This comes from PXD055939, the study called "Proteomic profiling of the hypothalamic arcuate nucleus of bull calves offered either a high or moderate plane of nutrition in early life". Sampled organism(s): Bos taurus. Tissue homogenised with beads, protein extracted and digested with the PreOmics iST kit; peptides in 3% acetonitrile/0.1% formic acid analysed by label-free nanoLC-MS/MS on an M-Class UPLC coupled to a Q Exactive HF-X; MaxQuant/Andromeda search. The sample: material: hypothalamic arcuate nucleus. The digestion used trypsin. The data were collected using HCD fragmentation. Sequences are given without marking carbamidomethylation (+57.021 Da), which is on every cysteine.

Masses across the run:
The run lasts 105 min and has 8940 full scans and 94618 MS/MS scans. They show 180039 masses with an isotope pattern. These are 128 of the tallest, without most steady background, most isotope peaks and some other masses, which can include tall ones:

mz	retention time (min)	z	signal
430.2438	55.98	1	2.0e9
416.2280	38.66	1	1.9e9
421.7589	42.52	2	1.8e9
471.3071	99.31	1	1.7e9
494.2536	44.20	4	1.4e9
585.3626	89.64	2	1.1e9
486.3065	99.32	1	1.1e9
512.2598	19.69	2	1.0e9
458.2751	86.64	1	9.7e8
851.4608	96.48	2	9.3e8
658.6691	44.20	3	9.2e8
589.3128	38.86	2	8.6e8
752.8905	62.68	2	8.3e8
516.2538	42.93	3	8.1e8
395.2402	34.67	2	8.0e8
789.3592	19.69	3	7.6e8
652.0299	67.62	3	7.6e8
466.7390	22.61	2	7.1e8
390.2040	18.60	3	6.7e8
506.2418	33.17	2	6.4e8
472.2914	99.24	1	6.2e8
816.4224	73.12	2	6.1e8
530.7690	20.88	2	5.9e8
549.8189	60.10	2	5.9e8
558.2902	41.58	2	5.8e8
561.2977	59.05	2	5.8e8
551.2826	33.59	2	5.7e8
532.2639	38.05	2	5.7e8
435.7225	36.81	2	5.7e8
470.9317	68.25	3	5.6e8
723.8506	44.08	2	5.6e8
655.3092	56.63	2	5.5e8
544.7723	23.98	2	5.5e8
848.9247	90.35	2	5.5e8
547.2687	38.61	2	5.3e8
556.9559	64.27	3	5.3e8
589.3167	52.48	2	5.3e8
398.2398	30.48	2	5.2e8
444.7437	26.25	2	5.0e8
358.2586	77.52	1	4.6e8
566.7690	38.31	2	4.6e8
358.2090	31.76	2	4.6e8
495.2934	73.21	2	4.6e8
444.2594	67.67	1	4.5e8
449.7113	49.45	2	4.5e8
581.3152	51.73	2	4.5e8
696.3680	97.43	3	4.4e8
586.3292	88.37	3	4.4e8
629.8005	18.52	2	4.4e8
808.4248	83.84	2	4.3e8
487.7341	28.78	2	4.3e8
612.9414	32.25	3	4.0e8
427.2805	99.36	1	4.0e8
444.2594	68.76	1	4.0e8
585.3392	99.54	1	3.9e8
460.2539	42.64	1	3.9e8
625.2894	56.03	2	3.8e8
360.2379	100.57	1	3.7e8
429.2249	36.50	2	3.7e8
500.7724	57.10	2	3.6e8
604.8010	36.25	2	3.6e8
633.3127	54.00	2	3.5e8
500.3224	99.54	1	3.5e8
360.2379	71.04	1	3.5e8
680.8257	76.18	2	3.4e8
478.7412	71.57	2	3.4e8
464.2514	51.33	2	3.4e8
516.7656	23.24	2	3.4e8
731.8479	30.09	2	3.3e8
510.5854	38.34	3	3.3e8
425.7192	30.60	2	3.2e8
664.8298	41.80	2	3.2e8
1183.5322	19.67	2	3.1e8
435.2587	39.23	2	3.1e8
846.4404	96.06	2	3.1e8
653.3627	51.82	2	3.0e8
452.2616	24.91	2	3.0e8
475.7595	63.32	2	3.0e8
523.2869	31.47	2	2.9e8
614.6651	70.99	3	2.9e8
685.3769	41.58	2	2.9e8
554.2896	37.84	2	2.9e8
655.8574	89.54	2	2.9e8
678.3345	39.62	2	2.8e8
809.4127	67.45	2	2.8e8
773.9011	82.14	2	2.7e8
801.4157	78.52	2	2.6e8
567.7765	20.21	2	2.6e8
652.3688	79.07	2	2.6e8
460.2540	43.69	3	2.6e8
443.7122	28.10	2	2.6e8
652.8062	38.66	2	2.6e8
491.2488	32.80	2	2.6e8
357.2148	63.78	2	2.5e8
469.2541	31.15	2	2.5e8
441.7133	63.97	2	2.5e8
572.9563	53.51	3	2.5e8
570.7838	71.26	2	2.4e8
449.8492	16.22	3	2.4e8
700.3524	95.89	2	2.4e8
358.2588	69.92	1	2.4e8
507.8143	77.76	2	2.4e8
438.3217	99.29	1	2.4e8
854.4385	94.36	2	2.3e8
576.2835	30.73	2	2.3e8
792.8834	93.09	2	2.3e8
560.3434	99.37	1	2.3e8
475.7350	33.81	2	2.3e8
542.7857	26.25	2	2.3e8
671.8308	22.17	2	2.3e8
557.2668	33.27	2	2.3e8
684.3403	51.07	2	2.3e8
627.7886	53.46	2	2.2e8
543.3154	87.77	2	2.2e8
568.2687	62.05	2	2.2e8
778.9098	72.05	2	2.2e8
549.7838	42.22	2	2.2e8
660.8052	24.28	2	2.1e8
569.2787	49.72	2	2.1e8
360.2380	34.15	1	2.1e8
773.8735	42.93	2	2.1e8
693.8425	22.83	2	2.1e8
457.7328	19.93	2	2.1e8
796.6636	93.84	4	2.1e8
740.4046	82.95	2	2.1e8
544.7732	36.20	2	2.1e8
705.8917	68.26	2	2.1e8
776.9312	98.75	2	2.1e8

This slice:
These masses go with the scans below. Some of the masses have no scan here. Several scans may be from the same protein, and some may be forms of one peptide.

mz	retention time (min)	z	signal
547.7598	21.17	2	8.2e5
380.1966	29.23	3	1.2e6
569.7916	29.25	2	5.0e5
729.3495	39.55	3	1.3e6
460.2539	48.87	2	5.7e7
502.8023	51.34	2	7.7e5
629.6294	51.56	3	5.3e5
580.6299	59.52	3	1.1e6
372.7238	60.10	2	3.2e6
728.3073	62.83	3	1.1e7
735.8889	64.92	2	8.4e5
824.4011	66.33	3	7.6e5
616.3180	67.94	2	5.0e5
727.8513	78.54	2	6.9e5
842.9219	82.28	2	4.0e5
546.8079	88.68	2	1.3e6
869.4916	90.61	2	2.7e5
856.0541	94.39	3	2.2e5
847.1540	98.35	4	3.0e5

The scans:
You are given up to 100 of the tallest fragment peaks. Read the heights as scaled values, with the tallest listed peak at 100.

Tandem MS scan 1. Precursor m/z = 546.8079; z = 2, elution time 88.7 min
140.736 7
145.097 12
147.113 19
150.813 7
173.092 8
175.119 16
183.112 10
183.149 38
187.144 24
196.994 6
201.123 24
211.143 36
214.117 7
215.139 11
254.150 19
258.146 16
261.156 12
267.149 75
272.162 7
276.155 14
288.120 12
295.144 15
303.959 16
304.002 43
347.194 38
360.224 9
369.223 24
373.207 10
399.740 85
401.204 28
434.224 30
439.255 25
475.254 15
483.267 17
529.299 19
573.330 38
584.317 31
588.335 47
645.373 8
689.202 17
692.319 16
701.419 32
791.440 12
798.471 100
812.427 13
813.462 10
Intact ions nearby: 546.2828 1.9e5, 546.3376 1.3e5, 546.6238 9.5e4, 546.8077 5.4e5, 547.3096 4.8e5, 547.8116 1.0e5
Candidate sequences: {"FFPLIDVNK": "secure"}
Protein: Replication protein A subunit (RPA1, Q0VCV0)
Peak assignments: 147.11 [y1] | 261.16 [y2] | 360.22 [y3] | 475.25 [y4] | 588.34 [y5] | 701.42 [y6] | 798.47 [y7] | 399.74 [y7 2+] | 295.14 [b2] | 267.15 [a2] | 439.26 [int PLID]

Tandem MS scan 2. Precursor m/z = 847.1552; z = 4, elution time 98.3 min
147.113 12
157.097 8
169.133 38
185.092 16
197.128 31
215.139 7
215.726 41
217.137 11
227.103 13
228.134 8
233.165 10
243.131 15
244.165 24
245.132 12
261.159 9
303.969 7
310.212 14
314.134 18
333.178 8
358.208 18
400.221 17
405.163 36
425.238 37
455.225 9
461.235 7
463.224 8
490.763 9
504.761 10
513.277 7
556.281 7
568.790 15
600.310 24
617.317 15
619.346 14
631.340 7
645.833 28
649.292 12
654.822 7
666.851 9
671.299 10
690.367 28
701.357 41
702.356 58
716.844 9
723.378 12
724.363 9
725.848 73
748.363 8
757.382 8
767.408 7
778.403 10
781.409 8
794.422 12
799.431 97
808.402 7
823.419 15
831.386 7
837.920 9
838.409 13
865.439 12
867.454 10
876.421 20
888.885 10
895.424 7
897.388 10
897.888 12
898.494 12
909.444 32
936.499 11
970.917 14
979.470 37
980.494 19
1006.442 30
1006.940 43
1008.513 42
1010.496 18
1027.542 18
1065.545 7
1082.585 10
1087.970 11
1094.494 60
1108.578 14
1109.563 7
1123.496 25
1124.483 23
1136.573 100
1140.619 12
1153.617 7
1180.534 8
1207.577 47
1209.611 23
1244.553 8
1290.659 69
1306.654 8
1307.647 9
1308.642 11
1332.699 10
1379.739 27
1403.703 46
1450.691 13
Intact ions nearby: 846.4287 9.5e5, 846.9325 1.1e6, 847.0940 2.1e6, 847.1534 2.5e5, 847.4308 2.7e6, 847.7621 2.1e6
Candidate sequences: {"DAAHHGPTM(+15.99)WAGTNSGSVFAYALEVPAAVAGGEK": "probable"}
Protein: LLGL scribble cell polarity complex component 1 (LLGL1, E1BMF9)
Peak assignments: 147.11 [y1] | 333.18 [y3] | 461.24 [y5] | 631.34 [y7] | 799.43 [y9] | 400.22 [y9 2+] | 898.49 [y10] | 1027.54 [y11] | 1140.62 [y12] | 723.38 [y15 2+] | 897.39 [b18 2+] | 970.92 [b19 2+] | 1006.44 [b20 2+] | 671.30 [b20 3+] | 1087.97 [b21 2+] | 1123.50 [b22 2+] | 1244.55 [b24 2+] | 895.42 [b26 3+] | 781.41 [y9-H2O] | 888.89 [b18-NH3 2+] | 897.89 [b18 2+ M+1] | 1006.94 [b20 2+ M+1]
Apparently also in the isolation window: LFPHEVADVQPVLDMFTNQNPK/3 at m/z 847.10, with 244.17 [y2] | 261.16 [b2] | 358.21 [y3] | 600.31 [y5] | 701.36 [y6] | 794.42 [b7] | 909.44 [b8] | 979.47 [y8] | 1008.51 [b9] | 1094.49 [y9] | 1136.57 [b10] | 1207.58 [y10] | 1306.65 [y11] | 1332.70 [b12] | 1403.70 [y12]

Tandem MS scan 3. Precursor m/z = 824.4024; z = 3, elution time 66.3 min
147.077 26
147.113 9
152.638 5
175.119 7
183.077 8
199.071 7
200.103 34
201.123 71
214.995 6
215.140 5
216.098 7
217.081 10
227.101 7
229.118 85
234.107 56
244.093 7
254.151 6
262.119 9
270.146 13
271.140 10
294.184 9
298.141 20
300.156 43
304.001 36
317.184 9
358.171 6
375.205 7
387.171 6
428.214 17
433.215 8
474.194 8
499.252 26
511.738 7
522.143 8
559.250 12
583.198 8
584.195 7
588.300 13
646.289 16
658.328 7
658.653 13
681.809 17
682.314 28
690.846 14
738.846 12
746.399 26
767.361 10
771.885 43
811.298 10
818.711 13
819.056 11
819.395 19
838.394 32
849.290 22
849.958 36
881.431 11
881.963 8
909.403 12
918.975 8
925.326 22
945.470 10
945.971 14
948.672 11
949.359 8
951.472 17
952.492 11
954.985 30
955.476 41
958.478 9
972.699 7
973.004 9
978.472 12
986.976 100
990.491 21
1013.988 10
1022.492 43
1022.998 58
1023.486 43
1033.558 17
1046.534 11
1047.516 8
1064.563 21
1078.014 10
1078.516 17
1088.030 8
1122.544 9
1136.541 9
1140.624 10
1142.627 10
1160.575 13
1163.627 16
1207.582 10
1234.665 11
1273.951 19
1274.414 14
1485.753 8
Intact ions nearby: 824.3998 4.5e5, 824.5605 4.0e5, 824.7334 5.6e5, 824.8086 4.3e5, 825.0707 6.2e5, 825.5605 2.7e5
Candidate sequences: {"DLAQAPDM(+15.99)QGGHAVLIASEEQFK": "secure"}
Protein: LLGL scribble cell polarity complex component 1 (LLGL1, E1BMF9)
Peak assignments: 147.11 [y1] | 294.18 [y2] | 767.36 [y6] | 838.39 [y7] | 951.47 [y8] | 1064.56 [y9] | 1163.63 [y10] | 1234.67 [y11] | 1485.75 [y14] | 986.98 [y18 2+] | 1022.49 [y19 2+] | 229.12 [b2] | 300.16 [b3] | 428.21 [b4] | 499.25 [b5] | 978.47 [y18-NH3 2+] | 990.49 [y19-CH4SO 2+] | 1013.99 [y19-NH3 2+] | 1078.01 [y20-NH3 2+] | 201.12 [a2] | 271.14 [int AQA] | 1023.00 [y19 2+ M+1] | 1078.52 [y20-NH3 2+ M+1]

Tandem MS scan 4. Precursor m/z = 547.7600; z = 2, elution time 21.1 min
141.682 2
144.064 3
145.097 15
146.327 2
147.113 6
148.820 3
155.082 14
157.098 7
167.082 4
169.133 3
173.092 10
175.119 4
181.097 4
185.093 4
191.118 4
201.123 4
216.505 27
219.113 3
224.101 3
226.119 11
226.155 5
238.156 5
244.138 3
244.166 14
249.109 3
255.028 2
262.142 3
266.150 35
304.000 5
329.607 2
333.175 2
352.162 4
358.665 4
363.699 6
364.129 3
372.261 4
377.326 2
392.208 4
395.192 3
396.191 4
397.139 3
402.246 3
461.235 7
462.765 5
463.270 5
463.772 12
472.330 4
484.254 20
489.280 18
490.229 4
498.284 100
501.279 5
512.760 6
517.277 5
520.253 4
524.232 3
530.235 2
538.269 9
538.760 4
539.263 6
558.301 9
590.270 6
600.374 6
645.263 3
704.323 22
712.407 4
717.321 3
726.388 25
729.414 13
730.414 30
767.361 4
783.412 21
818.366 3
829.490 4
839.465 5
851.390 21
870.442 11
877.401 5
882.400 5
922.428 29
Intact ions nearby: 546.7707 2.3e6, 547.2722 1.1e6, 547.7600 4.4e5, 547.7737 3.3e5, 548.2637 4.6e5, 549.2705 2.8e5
Candidate sequences: {"ATAFNEQADK": "secure"}
Protein: Replication protein A subunit (RPA1, Q0VCV0)
Peak assignments: 147.11 [y1] | 262.14 [y2] | 333.18 [y3] | 461.24 [y4] | 704.32 [y6] | 851.39 [y7] | 922.43 [y8] | 173.09 [b2] | 155.08 [b2-H2O] | 226.12 [b3-H2O] | 145.10 [a2] | 538.76 [precursor-H2O 2+]

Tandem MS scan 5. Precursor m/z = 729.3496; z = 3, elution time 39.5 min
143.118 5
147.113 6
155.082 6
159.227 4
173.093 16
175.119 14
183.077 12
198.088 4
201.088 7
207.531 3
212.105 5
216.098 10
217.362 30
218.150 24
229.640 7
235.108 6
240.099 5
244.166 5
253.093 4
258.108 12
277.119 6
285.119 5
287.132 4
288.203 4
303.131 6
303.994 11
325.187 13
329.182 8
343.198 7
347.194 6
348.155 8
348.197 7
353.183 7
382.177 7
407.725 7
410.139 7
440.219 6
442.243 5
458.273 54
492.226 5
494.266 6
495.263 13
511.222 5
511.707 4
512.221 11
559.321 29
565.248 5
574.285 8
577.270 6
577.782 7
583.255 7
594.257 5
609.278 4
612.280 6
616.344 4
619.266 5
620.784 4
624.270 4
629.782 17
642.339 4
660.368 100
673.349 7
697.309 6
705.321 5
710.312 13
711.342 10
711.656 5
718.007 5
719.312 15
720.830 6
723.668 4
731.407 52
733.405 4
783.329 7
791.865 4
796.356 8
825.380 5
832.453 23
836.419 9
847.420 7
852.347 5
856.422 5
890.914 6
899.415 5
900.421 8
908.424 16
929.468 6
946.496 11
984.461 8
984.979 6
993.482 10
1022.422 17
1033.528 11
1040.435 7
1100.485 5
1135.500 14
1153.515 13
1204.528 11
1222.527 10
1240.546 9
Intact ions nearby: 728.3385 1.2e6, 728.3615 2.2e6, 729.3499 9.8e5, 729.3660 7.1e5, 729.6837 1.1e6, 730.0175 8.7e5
Candidate sequences: {"EAGLSQSHDDLSNTATTPSVR": "secure"}
Protein: C2CD2L protein (C2CD2L, A7Z071)
Peak assignments: 175.12 [y1] | 458.27 [y4] | 229.64 [y4 2+] | 559.32 [y5] | 660.37 [y6] | 731.41 [y7] | 832.45 [y8] | 946.50 [y9] | 1033.53 [y10] | 908.42 [y17 2+] | 993.48 [y19 2+] | 201.09 [b2] | 258.11 [b3] | 1040.44 [b10] | 1153.52 [b11] | 1240.55 [b12] | 407.73 [y8-H2O 2+] | 929.47 [y9-NH3] | 899.42 [y17-H2O 2+] | 183.08 [b2-H2O] | 240.10 [b3-H2O] | 353.18 [b4-H2O] | 440.22 [b5-H2O] | 1022.42 [b10-H2O] | 1135.50 [b11-H2O] | 1222.53 [b12-H2O] | 719.31 [b14-H2O 2+] | 173.09 [a2] | 723.67 [precursor-NH3 3+] | 198.09 [int SQ-H2O] | 216.10 [int SQ] | 253.09 [int HD] | 285.12 [int SQS-H2O] | 303.13 [int SQS] | 329.18 [int LSQ]

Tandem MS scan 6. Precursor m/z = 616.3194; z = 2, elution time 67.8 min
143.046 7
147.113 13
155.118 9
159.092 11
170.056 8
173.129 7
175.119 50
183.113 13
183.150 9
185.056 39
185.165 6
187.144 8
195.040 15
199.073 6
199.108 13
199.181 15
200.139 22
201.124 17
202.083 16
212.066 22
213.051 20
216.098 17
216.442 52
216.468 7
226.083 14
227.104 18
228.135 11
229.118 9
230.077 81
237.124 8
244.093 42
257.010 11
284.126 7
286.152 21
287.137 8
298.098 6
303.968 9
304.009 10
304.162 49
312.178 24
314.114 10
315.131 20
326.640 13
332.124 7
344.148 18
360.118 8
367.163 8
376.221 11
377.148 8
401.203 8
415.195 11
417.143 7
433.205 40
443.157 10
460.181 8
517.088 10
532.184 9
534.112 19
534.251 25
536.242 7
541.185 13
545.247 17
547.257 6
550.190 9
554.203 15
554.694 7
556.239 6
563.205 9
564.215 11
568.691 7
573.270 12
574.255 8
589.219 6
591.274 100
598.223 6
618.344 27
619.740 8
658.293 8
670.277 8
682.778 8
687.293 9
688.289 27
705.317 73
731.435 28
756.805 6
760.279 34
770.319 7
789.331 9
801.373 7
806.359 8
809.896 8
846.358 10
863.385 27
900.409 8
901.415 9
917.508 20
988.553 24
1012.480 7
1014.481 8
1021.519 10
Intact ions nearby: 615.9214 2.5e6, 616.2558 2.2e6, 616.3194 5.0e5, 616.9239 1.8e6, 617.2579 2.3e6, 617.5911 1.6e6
Candidate sequences: {"NEAWILETAGK": "probable"}
Protein: Secernin-3 (SCRN3, Q17QS0)
Peak assignments: 147.11 [y1] | 376.22 [y4] | 618.34 [y6] | 731.44 [y7] | 917.51 [y8] | 988.55 [y9] | 244.09 [b2] | 315.13 [b3] | 226.08 [b2-H2O] | 298.10 [b3-NH3] | 216.10 [a2] | 287.14 [a3] | 159.09 [Imm-W]

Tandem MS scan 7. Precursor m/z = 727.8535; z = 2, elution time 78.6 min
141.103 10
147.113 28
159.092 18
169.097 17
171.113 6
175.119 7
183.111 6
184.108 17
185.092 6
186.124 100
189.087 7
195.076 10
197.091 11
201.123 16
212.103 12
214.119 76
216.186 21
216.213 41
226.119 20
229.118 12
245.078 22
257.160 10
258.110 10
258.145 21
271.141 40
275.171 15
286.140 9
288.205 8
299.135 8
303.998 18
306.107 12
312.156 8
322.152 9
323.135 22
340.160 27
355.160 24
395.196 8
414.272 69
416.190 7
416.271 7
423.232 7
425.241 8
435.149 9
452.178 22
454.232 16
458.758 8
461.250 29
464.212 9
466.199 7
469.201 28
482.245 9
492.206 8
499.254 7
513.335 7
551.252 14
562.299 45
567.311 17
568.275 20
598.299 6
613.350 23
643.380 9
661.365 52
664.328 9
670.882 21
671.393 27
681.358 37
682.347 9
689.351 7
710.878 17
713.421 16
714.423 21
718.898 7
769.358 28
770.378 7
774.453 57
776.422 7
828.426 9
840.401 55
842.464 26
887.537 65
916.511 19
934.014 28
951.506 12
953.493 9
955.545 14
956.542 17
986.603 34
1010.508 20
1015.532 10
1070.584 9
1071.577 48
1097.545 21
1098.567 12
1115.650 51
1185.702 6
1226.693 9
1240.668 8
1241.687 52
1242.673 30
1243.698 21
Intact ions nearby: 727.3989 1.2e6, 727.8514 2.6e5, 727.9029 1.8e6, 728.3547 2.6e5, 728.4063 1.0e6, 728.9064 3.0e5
Candidate sequences: {"EDISGIASCVFTR": "probable"}
Protein: LLGL scribble cell polarity complex component 1 (LLGL1, E1BMF9)
Peak assignments: 175.12 [y1] | 423.23 [y3] | 682.35 [y5] | 769.36 [y6] | 840.40 [y7] | 953.49 [y8] | 1010.51 [y9] | 1097.55 [y10] | 245.08 [b2] | 664.33 [y5-H2O]
Apparently also in the isolation window: NPQEVLIVTWQK/2 at m/z 727.90, with 147.11 [y1] | 212.10 [b2] | 275.17 [y2] | 340.16 [b3] | 461.25 [y3] | 562.30 [y4] | 568.28 [b5] | 661.37 [y5] | 681.36 [b6] | 774.45 [y6] | 887.54 [y7] | 986.60 [y8] | 1115.65 [y9]

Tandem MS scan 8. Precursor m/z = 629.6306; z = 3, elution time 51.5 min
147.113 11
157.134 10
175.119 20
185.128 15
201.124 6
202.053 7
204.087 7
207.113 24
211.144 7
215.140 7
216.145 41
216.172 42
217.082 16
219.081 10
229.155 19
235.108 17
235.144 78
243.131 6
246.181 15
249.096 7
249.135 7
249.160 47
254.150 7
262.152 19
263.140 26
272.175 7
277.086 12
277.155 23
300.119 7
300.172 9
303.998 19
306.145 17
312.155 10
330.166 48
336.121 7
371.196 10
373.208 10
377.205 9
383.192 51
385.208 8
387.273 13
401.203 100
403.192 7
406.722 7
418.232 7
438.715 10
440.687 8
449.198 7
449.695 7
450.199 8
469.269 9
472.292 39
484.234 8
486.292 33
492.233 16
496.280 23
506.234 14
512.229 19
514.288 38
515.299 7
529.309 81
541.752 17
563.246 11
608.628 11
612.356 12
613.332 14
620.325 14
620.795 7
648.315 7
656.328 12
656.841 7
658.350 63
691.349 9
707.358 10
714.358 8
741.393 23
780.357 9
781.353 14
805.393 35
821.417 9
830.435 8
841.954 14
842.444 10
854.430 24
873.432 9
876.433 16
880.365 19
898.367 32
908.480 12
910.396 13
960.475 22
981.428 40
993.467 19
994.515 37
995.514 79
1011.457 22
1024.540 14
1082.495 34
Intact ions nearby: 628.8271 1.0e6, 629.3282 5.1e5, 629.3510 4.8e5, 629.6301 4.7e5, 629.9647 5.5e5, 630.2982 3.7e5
Candidate sequences: {"CTLHPSDSLAM(+15.99)EGPLSR": "secure"}
Protein: LLGL scribble cell polarity complex component 1 (LLGL1, E1BMF9)
Peak assignments: 175.12 [y1] | 262.15 [y2] | 472.29 [y4] | 529.31 [y5] | 658.35 [y6] | 805.39 [y7] | 403.19 [y7 2+] | 876.43 [y8] | 438.72 [y8 2+] | 512.23 [b4] | 898.37 [b8] | 449.70 [b8 2+] | 1011.46 [b9] | 506.23 [b9 2+] | 1082.50 [b10] | 541.75 [b10 2+] | 741.39 [y7-CH4SO] | 371.20 [y7-CH4SO 2+] | 880.37 [b8-H2O] | 440.69 [b8-H2O 2+] | 484.23 [a4] | 300.12 [int PSD] | 450.20 [b8 2+ M+1]

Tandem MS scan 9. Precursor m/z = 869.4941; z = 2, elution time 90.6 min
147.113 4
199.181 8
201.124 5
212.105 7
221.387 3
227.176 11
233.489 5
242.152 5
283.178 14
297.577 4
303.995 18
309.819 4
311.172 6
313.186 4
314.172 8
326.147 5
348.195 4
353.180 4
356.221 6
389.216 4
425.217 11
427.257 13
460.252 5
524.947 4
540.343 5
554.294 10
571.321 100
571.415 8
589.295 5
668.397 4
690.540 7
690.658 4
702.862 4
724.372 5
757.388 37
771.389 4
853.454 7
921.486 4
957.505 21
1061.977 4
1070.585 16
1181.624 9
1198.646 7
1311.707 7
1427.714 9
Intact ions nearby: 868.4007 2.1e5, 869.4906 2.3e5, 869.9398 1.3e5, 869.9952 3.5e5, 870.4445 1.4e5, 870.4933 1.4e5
Candidate sequences: {"LLEALQLSLPAEAQNK": "secure"}
Protein: Rho GTPase-activating protein 36 (ARHGAP6, F1N6V1)
Peak assignments: 147.11 [y1] | 389.22 [y3] | 460.25 [y4] | 589.30 [y5] | 757.39 [y7] | 957.51 [y9] | 1070.59 [y10] | 1198.65 [y11] | 227.18 [b2] | 356.22 [b3] | 427.26 [b4] | 540.34 [b5] | 668.40 [b6] | 853.45 [y8-NH3] | 1181.62 [y11-NH3] | 199.18 [a2] | 313.19 [int ALQ] | 314.17 [int LEA]

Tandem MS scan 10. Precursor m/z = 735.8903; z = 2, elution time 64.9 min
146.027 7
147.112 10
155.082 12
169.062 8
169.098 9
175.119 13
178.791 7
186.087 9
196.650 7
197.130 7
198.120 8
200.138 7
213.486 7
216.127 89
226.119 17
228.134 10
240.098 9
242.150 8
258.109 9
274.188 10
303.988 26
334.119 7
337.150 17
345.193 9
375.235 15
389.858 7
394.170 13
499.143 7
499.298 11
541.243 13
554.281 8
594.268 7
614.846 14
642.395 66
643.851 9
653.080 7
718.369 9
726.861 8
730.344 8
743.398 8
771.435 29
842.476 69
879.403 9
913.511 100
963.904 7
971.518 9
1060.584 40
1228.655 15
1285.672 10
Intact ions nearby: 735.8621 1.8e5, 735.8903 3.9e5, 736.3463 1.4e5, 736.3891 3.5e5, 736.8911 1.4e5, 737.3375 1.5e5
Candidate sequences: {"GQGPAFAAEPAVSLR": "secure"}
Protein: C2CD2L protein (C2CD2L, A7Z071)
Peak assignments: 175.12 [y1] | 375.24 [y3] | 642.40 [y6] | 771.44 [y7] | 842.48 [y8] | 913.51 [y9] | 1060.58 [y10] | 1228.66 [y12] | 614.85 [y12 2+] | 1285.67 [y13] | 186.09 [b2] | 169.06 [b2-NH3] | 394.17 [b5-NH3] | 541.24 [b6-NH3] | 155.08 [int GP] | 169.10 [int PA] | 226.12 [int GPA]

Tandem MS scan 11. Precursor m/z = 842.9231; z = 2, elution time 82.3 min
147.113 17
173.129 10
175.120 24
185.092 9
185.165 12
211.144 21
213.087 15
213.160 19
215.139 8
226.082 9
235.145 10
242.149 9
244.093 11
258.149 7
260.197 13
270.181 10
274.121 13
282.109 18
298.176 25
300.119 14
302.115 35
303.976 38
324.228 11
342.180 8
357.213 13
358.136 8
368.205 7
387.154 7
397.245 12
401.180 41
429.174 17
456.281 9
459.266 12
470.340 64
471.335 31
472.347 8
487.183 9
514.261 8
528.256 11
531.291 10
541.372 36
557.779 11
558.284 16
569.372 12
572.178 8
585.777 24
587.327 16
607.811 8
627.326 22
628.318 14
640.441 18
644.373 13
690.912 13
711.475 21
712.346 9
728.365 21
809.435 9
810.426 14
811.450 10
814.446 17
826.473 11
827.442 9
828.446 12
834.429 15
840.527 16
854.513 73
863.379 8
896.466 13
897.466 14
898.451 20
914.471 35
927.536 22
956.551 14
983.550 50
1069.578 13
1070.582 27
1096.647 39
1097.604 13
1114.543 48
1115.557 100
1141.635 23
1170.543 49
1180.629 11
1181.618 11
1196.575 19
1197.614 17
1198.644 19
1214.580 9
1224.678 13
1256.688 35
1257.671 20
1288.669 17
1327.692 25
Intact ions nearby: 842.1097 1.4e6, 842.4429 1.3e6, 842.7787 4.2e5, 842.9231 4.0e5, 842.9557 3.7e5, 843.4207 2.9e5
Candidate sequences: {"DGANACIEPLLQIDR": "secure"}
Protein: Transient receptor potential cation channel subfamily V member 2 (TRPV2, Q5EA32)
Peak assignments: 175.12 [y1] | 531.29 [y4] | 644.37 [y5] | 854.51 [y7] | 983.55 [y8] | 1096.65 [y9] | 1256.69 [y10] | 1327.69 [y11] | 244.09 [b3] | 358.14 [b4] | 429.17 [b5] | 514.26 [y4-NH3] | 226.08 [b3-H2O] | 572.18 [b6-NH3] | 401.18 [a5]
Apparently also in the isolation window: YVQHVSLSPDSIQNDEAVAPLLK/3 at m/z 841.78, with 147.11 [y1] | 260.20 [y2] | 528.26 [b4] | 541.37 [y5] | 627.33 [b5] | 640.44 [y6] | 711.48 [y7] | 827.44 [b7] | 840.53 [y8] | 914.47 [b8]

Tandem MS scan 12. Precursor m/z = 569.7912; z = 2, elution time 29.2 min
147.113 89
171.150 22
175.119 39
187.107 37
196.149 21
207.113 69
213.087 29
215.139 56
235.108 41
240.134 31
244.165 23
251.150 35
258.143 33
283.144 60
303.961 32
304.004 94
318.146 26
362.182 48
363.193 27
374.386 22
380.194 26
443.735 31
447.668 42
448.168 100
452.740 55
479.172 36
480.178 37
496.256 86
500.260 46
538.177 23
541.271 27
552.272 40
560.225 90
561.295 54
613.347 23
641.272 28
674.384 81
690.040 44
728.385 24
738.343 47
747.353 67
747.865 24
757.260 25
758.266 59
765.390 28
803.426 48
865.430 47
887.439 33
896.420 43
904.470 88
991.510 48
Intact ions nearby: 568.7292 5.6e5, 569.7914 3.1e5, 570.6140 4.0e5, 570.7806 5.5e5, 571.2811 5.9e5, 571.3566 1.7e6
Candidate sequences: {"FSTELEREK": "secure"}
Protein: Switch-associated protein 70 (SWAP70, P0C1G6)
Peak assignments: 147.11 [y1] | 561.30 [y4] | 674.38 [y5] | 803.43 [y6] | 904.47 [y7] | 452.74 [y7 2+] | 991.51 [y8] | 496.26 [y8 2+] | 235.11 [b2] | 258.14 [y2-H2O] | 887.44 [y7-NH3] | 443.74 [y7-H2O 2+] | 318.15 [b3-H2O] | 207.11 [a2]

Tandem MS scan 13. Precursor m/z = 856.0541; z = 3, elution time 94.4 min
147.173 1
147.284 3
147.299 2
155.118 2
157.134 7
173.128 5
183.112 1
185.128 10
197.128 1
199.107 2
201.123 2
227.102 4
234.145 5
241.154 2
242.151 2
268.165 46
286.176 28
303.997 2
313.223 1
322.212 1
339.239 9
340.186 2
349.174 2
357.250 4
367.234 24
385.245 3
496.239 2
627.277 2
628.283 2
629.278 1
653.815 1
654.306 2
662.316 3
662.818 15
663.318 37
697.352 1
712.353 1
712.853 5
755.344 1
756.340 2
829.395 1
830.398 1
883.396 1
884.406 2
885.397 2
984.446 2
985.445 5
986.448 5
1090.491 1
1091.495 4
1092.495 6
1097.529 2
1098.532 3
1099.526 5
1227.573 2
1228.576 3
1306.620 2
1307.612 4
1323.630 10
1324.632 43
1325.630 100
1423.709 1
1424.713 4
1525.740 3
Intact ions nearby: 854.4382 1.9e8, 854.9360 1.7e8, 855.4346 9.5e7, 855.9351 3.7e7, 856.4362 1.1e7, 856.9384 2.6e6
Candidate sequences: unknown

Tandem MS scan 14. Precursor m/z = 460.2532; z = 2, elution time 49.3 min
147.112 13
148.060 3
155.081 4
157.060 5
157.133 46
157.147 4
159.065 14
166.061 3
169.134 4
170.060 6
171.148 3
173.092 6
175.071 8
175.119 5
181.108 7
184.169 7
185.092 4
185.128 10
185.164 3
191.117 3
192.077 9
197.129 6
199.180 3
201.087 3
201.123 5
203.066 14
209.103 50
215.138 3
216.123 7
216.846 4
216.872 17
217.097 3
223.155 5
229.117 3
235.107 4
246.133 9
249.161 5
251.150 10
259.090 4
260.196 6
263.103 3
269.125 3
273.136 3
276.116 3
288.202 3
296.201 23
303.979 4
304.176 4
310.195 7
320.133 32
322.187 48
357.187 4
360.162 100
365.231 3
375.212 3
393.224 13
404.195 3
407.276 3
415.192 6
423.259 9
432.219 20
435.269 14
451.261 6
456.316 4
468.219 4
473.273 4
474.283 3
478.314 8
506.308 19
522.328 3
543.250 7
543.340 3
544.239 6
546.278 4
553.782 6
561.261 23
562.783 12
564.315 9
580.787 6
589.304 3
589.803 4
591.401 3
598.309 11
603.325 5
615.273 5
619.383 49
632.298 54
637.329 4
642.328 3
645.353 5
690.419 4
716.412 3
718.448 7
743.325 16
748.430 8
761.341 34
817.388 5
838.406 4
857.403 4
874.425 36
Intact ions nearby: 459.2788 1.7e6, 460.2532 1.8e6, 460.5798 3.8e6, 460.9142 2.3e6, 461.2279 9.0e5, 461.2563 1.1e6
Candidate sequences: {"EVQGAFLR": "probable"}
Protein: DENN domain containing 4B (DENND4B, A0AAA9S3D2)
Peak assignments: 175.12 [y1] | 288.20 [y2] | 435.27 [y3] | 506.31 [y4] | 229.12 [b2] | 632.30 [b6] | 615.27 [b6-NH3] | 201.12 [a2]

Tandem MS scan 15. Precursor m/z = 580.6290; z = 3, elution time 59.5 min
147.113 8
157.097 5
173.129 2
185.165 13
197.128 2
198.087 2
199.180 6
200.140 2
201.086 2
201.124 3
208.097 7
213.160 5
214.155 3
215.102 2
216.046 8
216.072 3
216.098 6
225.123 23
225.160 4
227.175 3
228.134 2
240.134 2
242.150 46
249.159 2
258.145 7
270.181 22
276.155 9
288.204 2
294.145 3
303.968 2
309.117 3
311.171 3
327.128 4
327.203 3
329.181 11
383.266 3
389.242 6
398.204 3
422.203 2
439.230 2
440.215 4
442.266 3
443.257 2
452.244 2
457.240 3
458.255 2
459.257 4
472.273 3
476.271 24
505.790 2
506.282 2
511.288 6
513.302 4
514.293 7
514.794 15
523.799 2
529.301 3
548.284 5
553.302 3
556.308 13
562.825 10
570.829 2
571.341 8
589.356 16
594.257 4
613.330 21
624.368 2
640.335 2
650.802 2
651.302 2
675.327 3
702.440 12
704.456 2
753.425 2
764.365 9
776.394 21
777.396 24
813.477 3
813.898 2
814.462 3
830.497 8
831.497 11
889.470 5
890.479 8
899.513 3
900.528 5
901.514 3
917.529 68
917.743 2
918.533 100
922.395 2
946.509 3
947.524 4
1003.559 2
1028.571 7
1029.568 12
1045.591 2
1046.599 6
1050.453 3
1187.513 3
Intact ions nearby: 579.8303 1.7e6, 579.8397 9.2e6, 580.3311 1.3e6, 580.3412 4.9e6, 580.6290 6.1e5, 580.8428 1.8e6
Candidate sequences: {"IVNLLHQCTEDEIR": "probable"}
Protein: Secernin-3 (SCRN3, Q17QS0)
Peak assignments: 288.20 [y2] | 922.40 [y7] | 1050.45 [y8] | 1187.51 [y9] | 594.26 [y9 2+] | 650.80 [y10 2+] | 764.37 [y12 2+] | 813.90 [y13 2+] | 213.16 [b2] | 327.20 [b3] | 185.17 [a2] | 651.30 [y10 2+ M+1]
Apparently also in the isolation window: LQSQLLSLEK/2 at m/z 579.84, with 147.11 [y1] | 242.15 [b2] | 276.16 [y2] | 329.18 [b3] | 389.24 [y3] | 457.24 [b4] | 476.27 [y4] | 589.36 [y5] | 702.44 [y6] | 830.50 [y7] | 917.53 [y8] | 1045.59 [y9]

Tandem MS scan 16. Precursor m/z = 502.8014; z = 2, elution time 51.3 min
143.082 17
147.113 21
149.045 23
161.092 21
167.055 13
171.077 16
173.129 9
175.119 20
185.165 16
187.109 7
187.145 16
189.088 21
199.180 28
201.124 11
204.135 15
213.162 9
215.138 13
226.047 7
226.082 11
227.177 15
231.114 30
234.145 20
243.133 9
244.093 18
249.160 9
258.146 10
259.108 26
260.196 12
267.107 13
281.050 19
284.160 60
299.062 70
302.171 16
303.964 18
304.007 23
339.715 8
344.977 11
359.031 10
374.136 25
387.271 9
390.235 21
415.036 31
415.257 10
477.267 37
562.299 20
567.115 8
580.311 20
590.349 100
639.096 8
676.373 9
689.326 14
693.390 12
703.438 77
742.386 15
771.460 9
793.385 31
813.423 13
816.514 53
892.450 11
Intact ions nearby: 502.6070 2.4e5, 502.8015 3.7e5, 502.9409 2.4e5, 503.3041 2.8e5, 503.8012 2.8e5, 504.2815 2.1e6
Candidate sequences: {"STLIISGVSK": "probable"}
Protein: C2CD2L protein (C2CD2L, A7Z071)
Peak assignments: 147.11 [y1] | 234.15 [y2] | 390.24 [y4] | 477.27 [y5] | 590.35 [y6] | 703.44 [y7] | 816.51 [y8] | 189.09 [b2] | 302.17 [b3] | 415.26 [b4] | 771.46 [b8] | 171.08 [b2-H2O] | 284.16 [b3-H2O] | 161.09 [a2] | 258.15 [int ISG]

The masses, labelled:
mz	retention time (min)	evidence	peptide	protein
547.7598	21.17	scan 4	ATAFNEQADK	RPA1
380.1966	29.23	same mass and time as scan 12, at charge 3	FSTELEREK	SWAP70
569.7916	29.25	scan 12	FSTELEREK	SWAP70
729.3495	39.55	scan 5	EAGLSQSHDDLSNTATTPSVR	C2CD2L
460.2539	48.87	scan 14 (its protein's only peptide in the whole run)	EVQGAFLR	DENND4B (rests on one peptide)
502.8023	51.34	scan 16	STLIISGVSK	C2CD2L
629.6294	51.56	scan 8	CTLHPSDSLAM(+15.99)EGPLSR	LLGL1
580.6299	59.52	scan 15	IVNLLHQCTEDEIR	SCRN3
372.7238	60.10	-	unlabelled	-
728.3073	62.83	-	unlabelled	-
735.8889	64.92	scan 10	GQGPAFAAEPAVSLR	C2CD2L
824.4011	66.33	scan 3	DLAQAPDM(+15.99)QGGHAVLIASEEQFK	LLGL1
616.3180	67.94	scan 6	NEAWILETAGK	SCRN3
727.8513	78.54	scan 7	EDISGIASCVFTR	LLGL1
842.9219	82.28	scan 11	DGANACIEPLLQIDR	TRPV2
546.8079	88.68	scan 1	FFPLIDVNK	RPA1
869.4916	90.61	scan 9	LLEALQLSLPAEAQNK	ARHGAP6
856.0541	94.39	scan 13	unlabelled	-
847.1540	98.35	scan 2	DAAHHGPTM(+15.99)WAGTNSGSVFAYALEVPAAVAGGEK	LLGL1

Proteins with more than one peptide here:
- Scans 1 and 4: 2 peptides of Replication protein A subunit (RPA1, Q0VCV0). These scans cover residues 235-253 of its 616 residues.
- Scans 2, 3, 7 and 8: 4 peptides of LLGL scribble cell polarity complex component 1 (LLGL1, E1BMF9). These scans cover residues 662-678, 760-793, 837-859 and 932-944 of its 1088 residues.
- Scans 5, 10 and 16: 3 peptides of C2CD2L protein (C2CD2L, A7Z071). These scans cover residues 47-61, 533-542 and 657-677 of its 707 residues.
- Scans 6 and 15: 2 peptides of Secernin-3 (SCRN3, Q17QS0). These scans cover residues 162-172 and 401-414 of its 422 residues.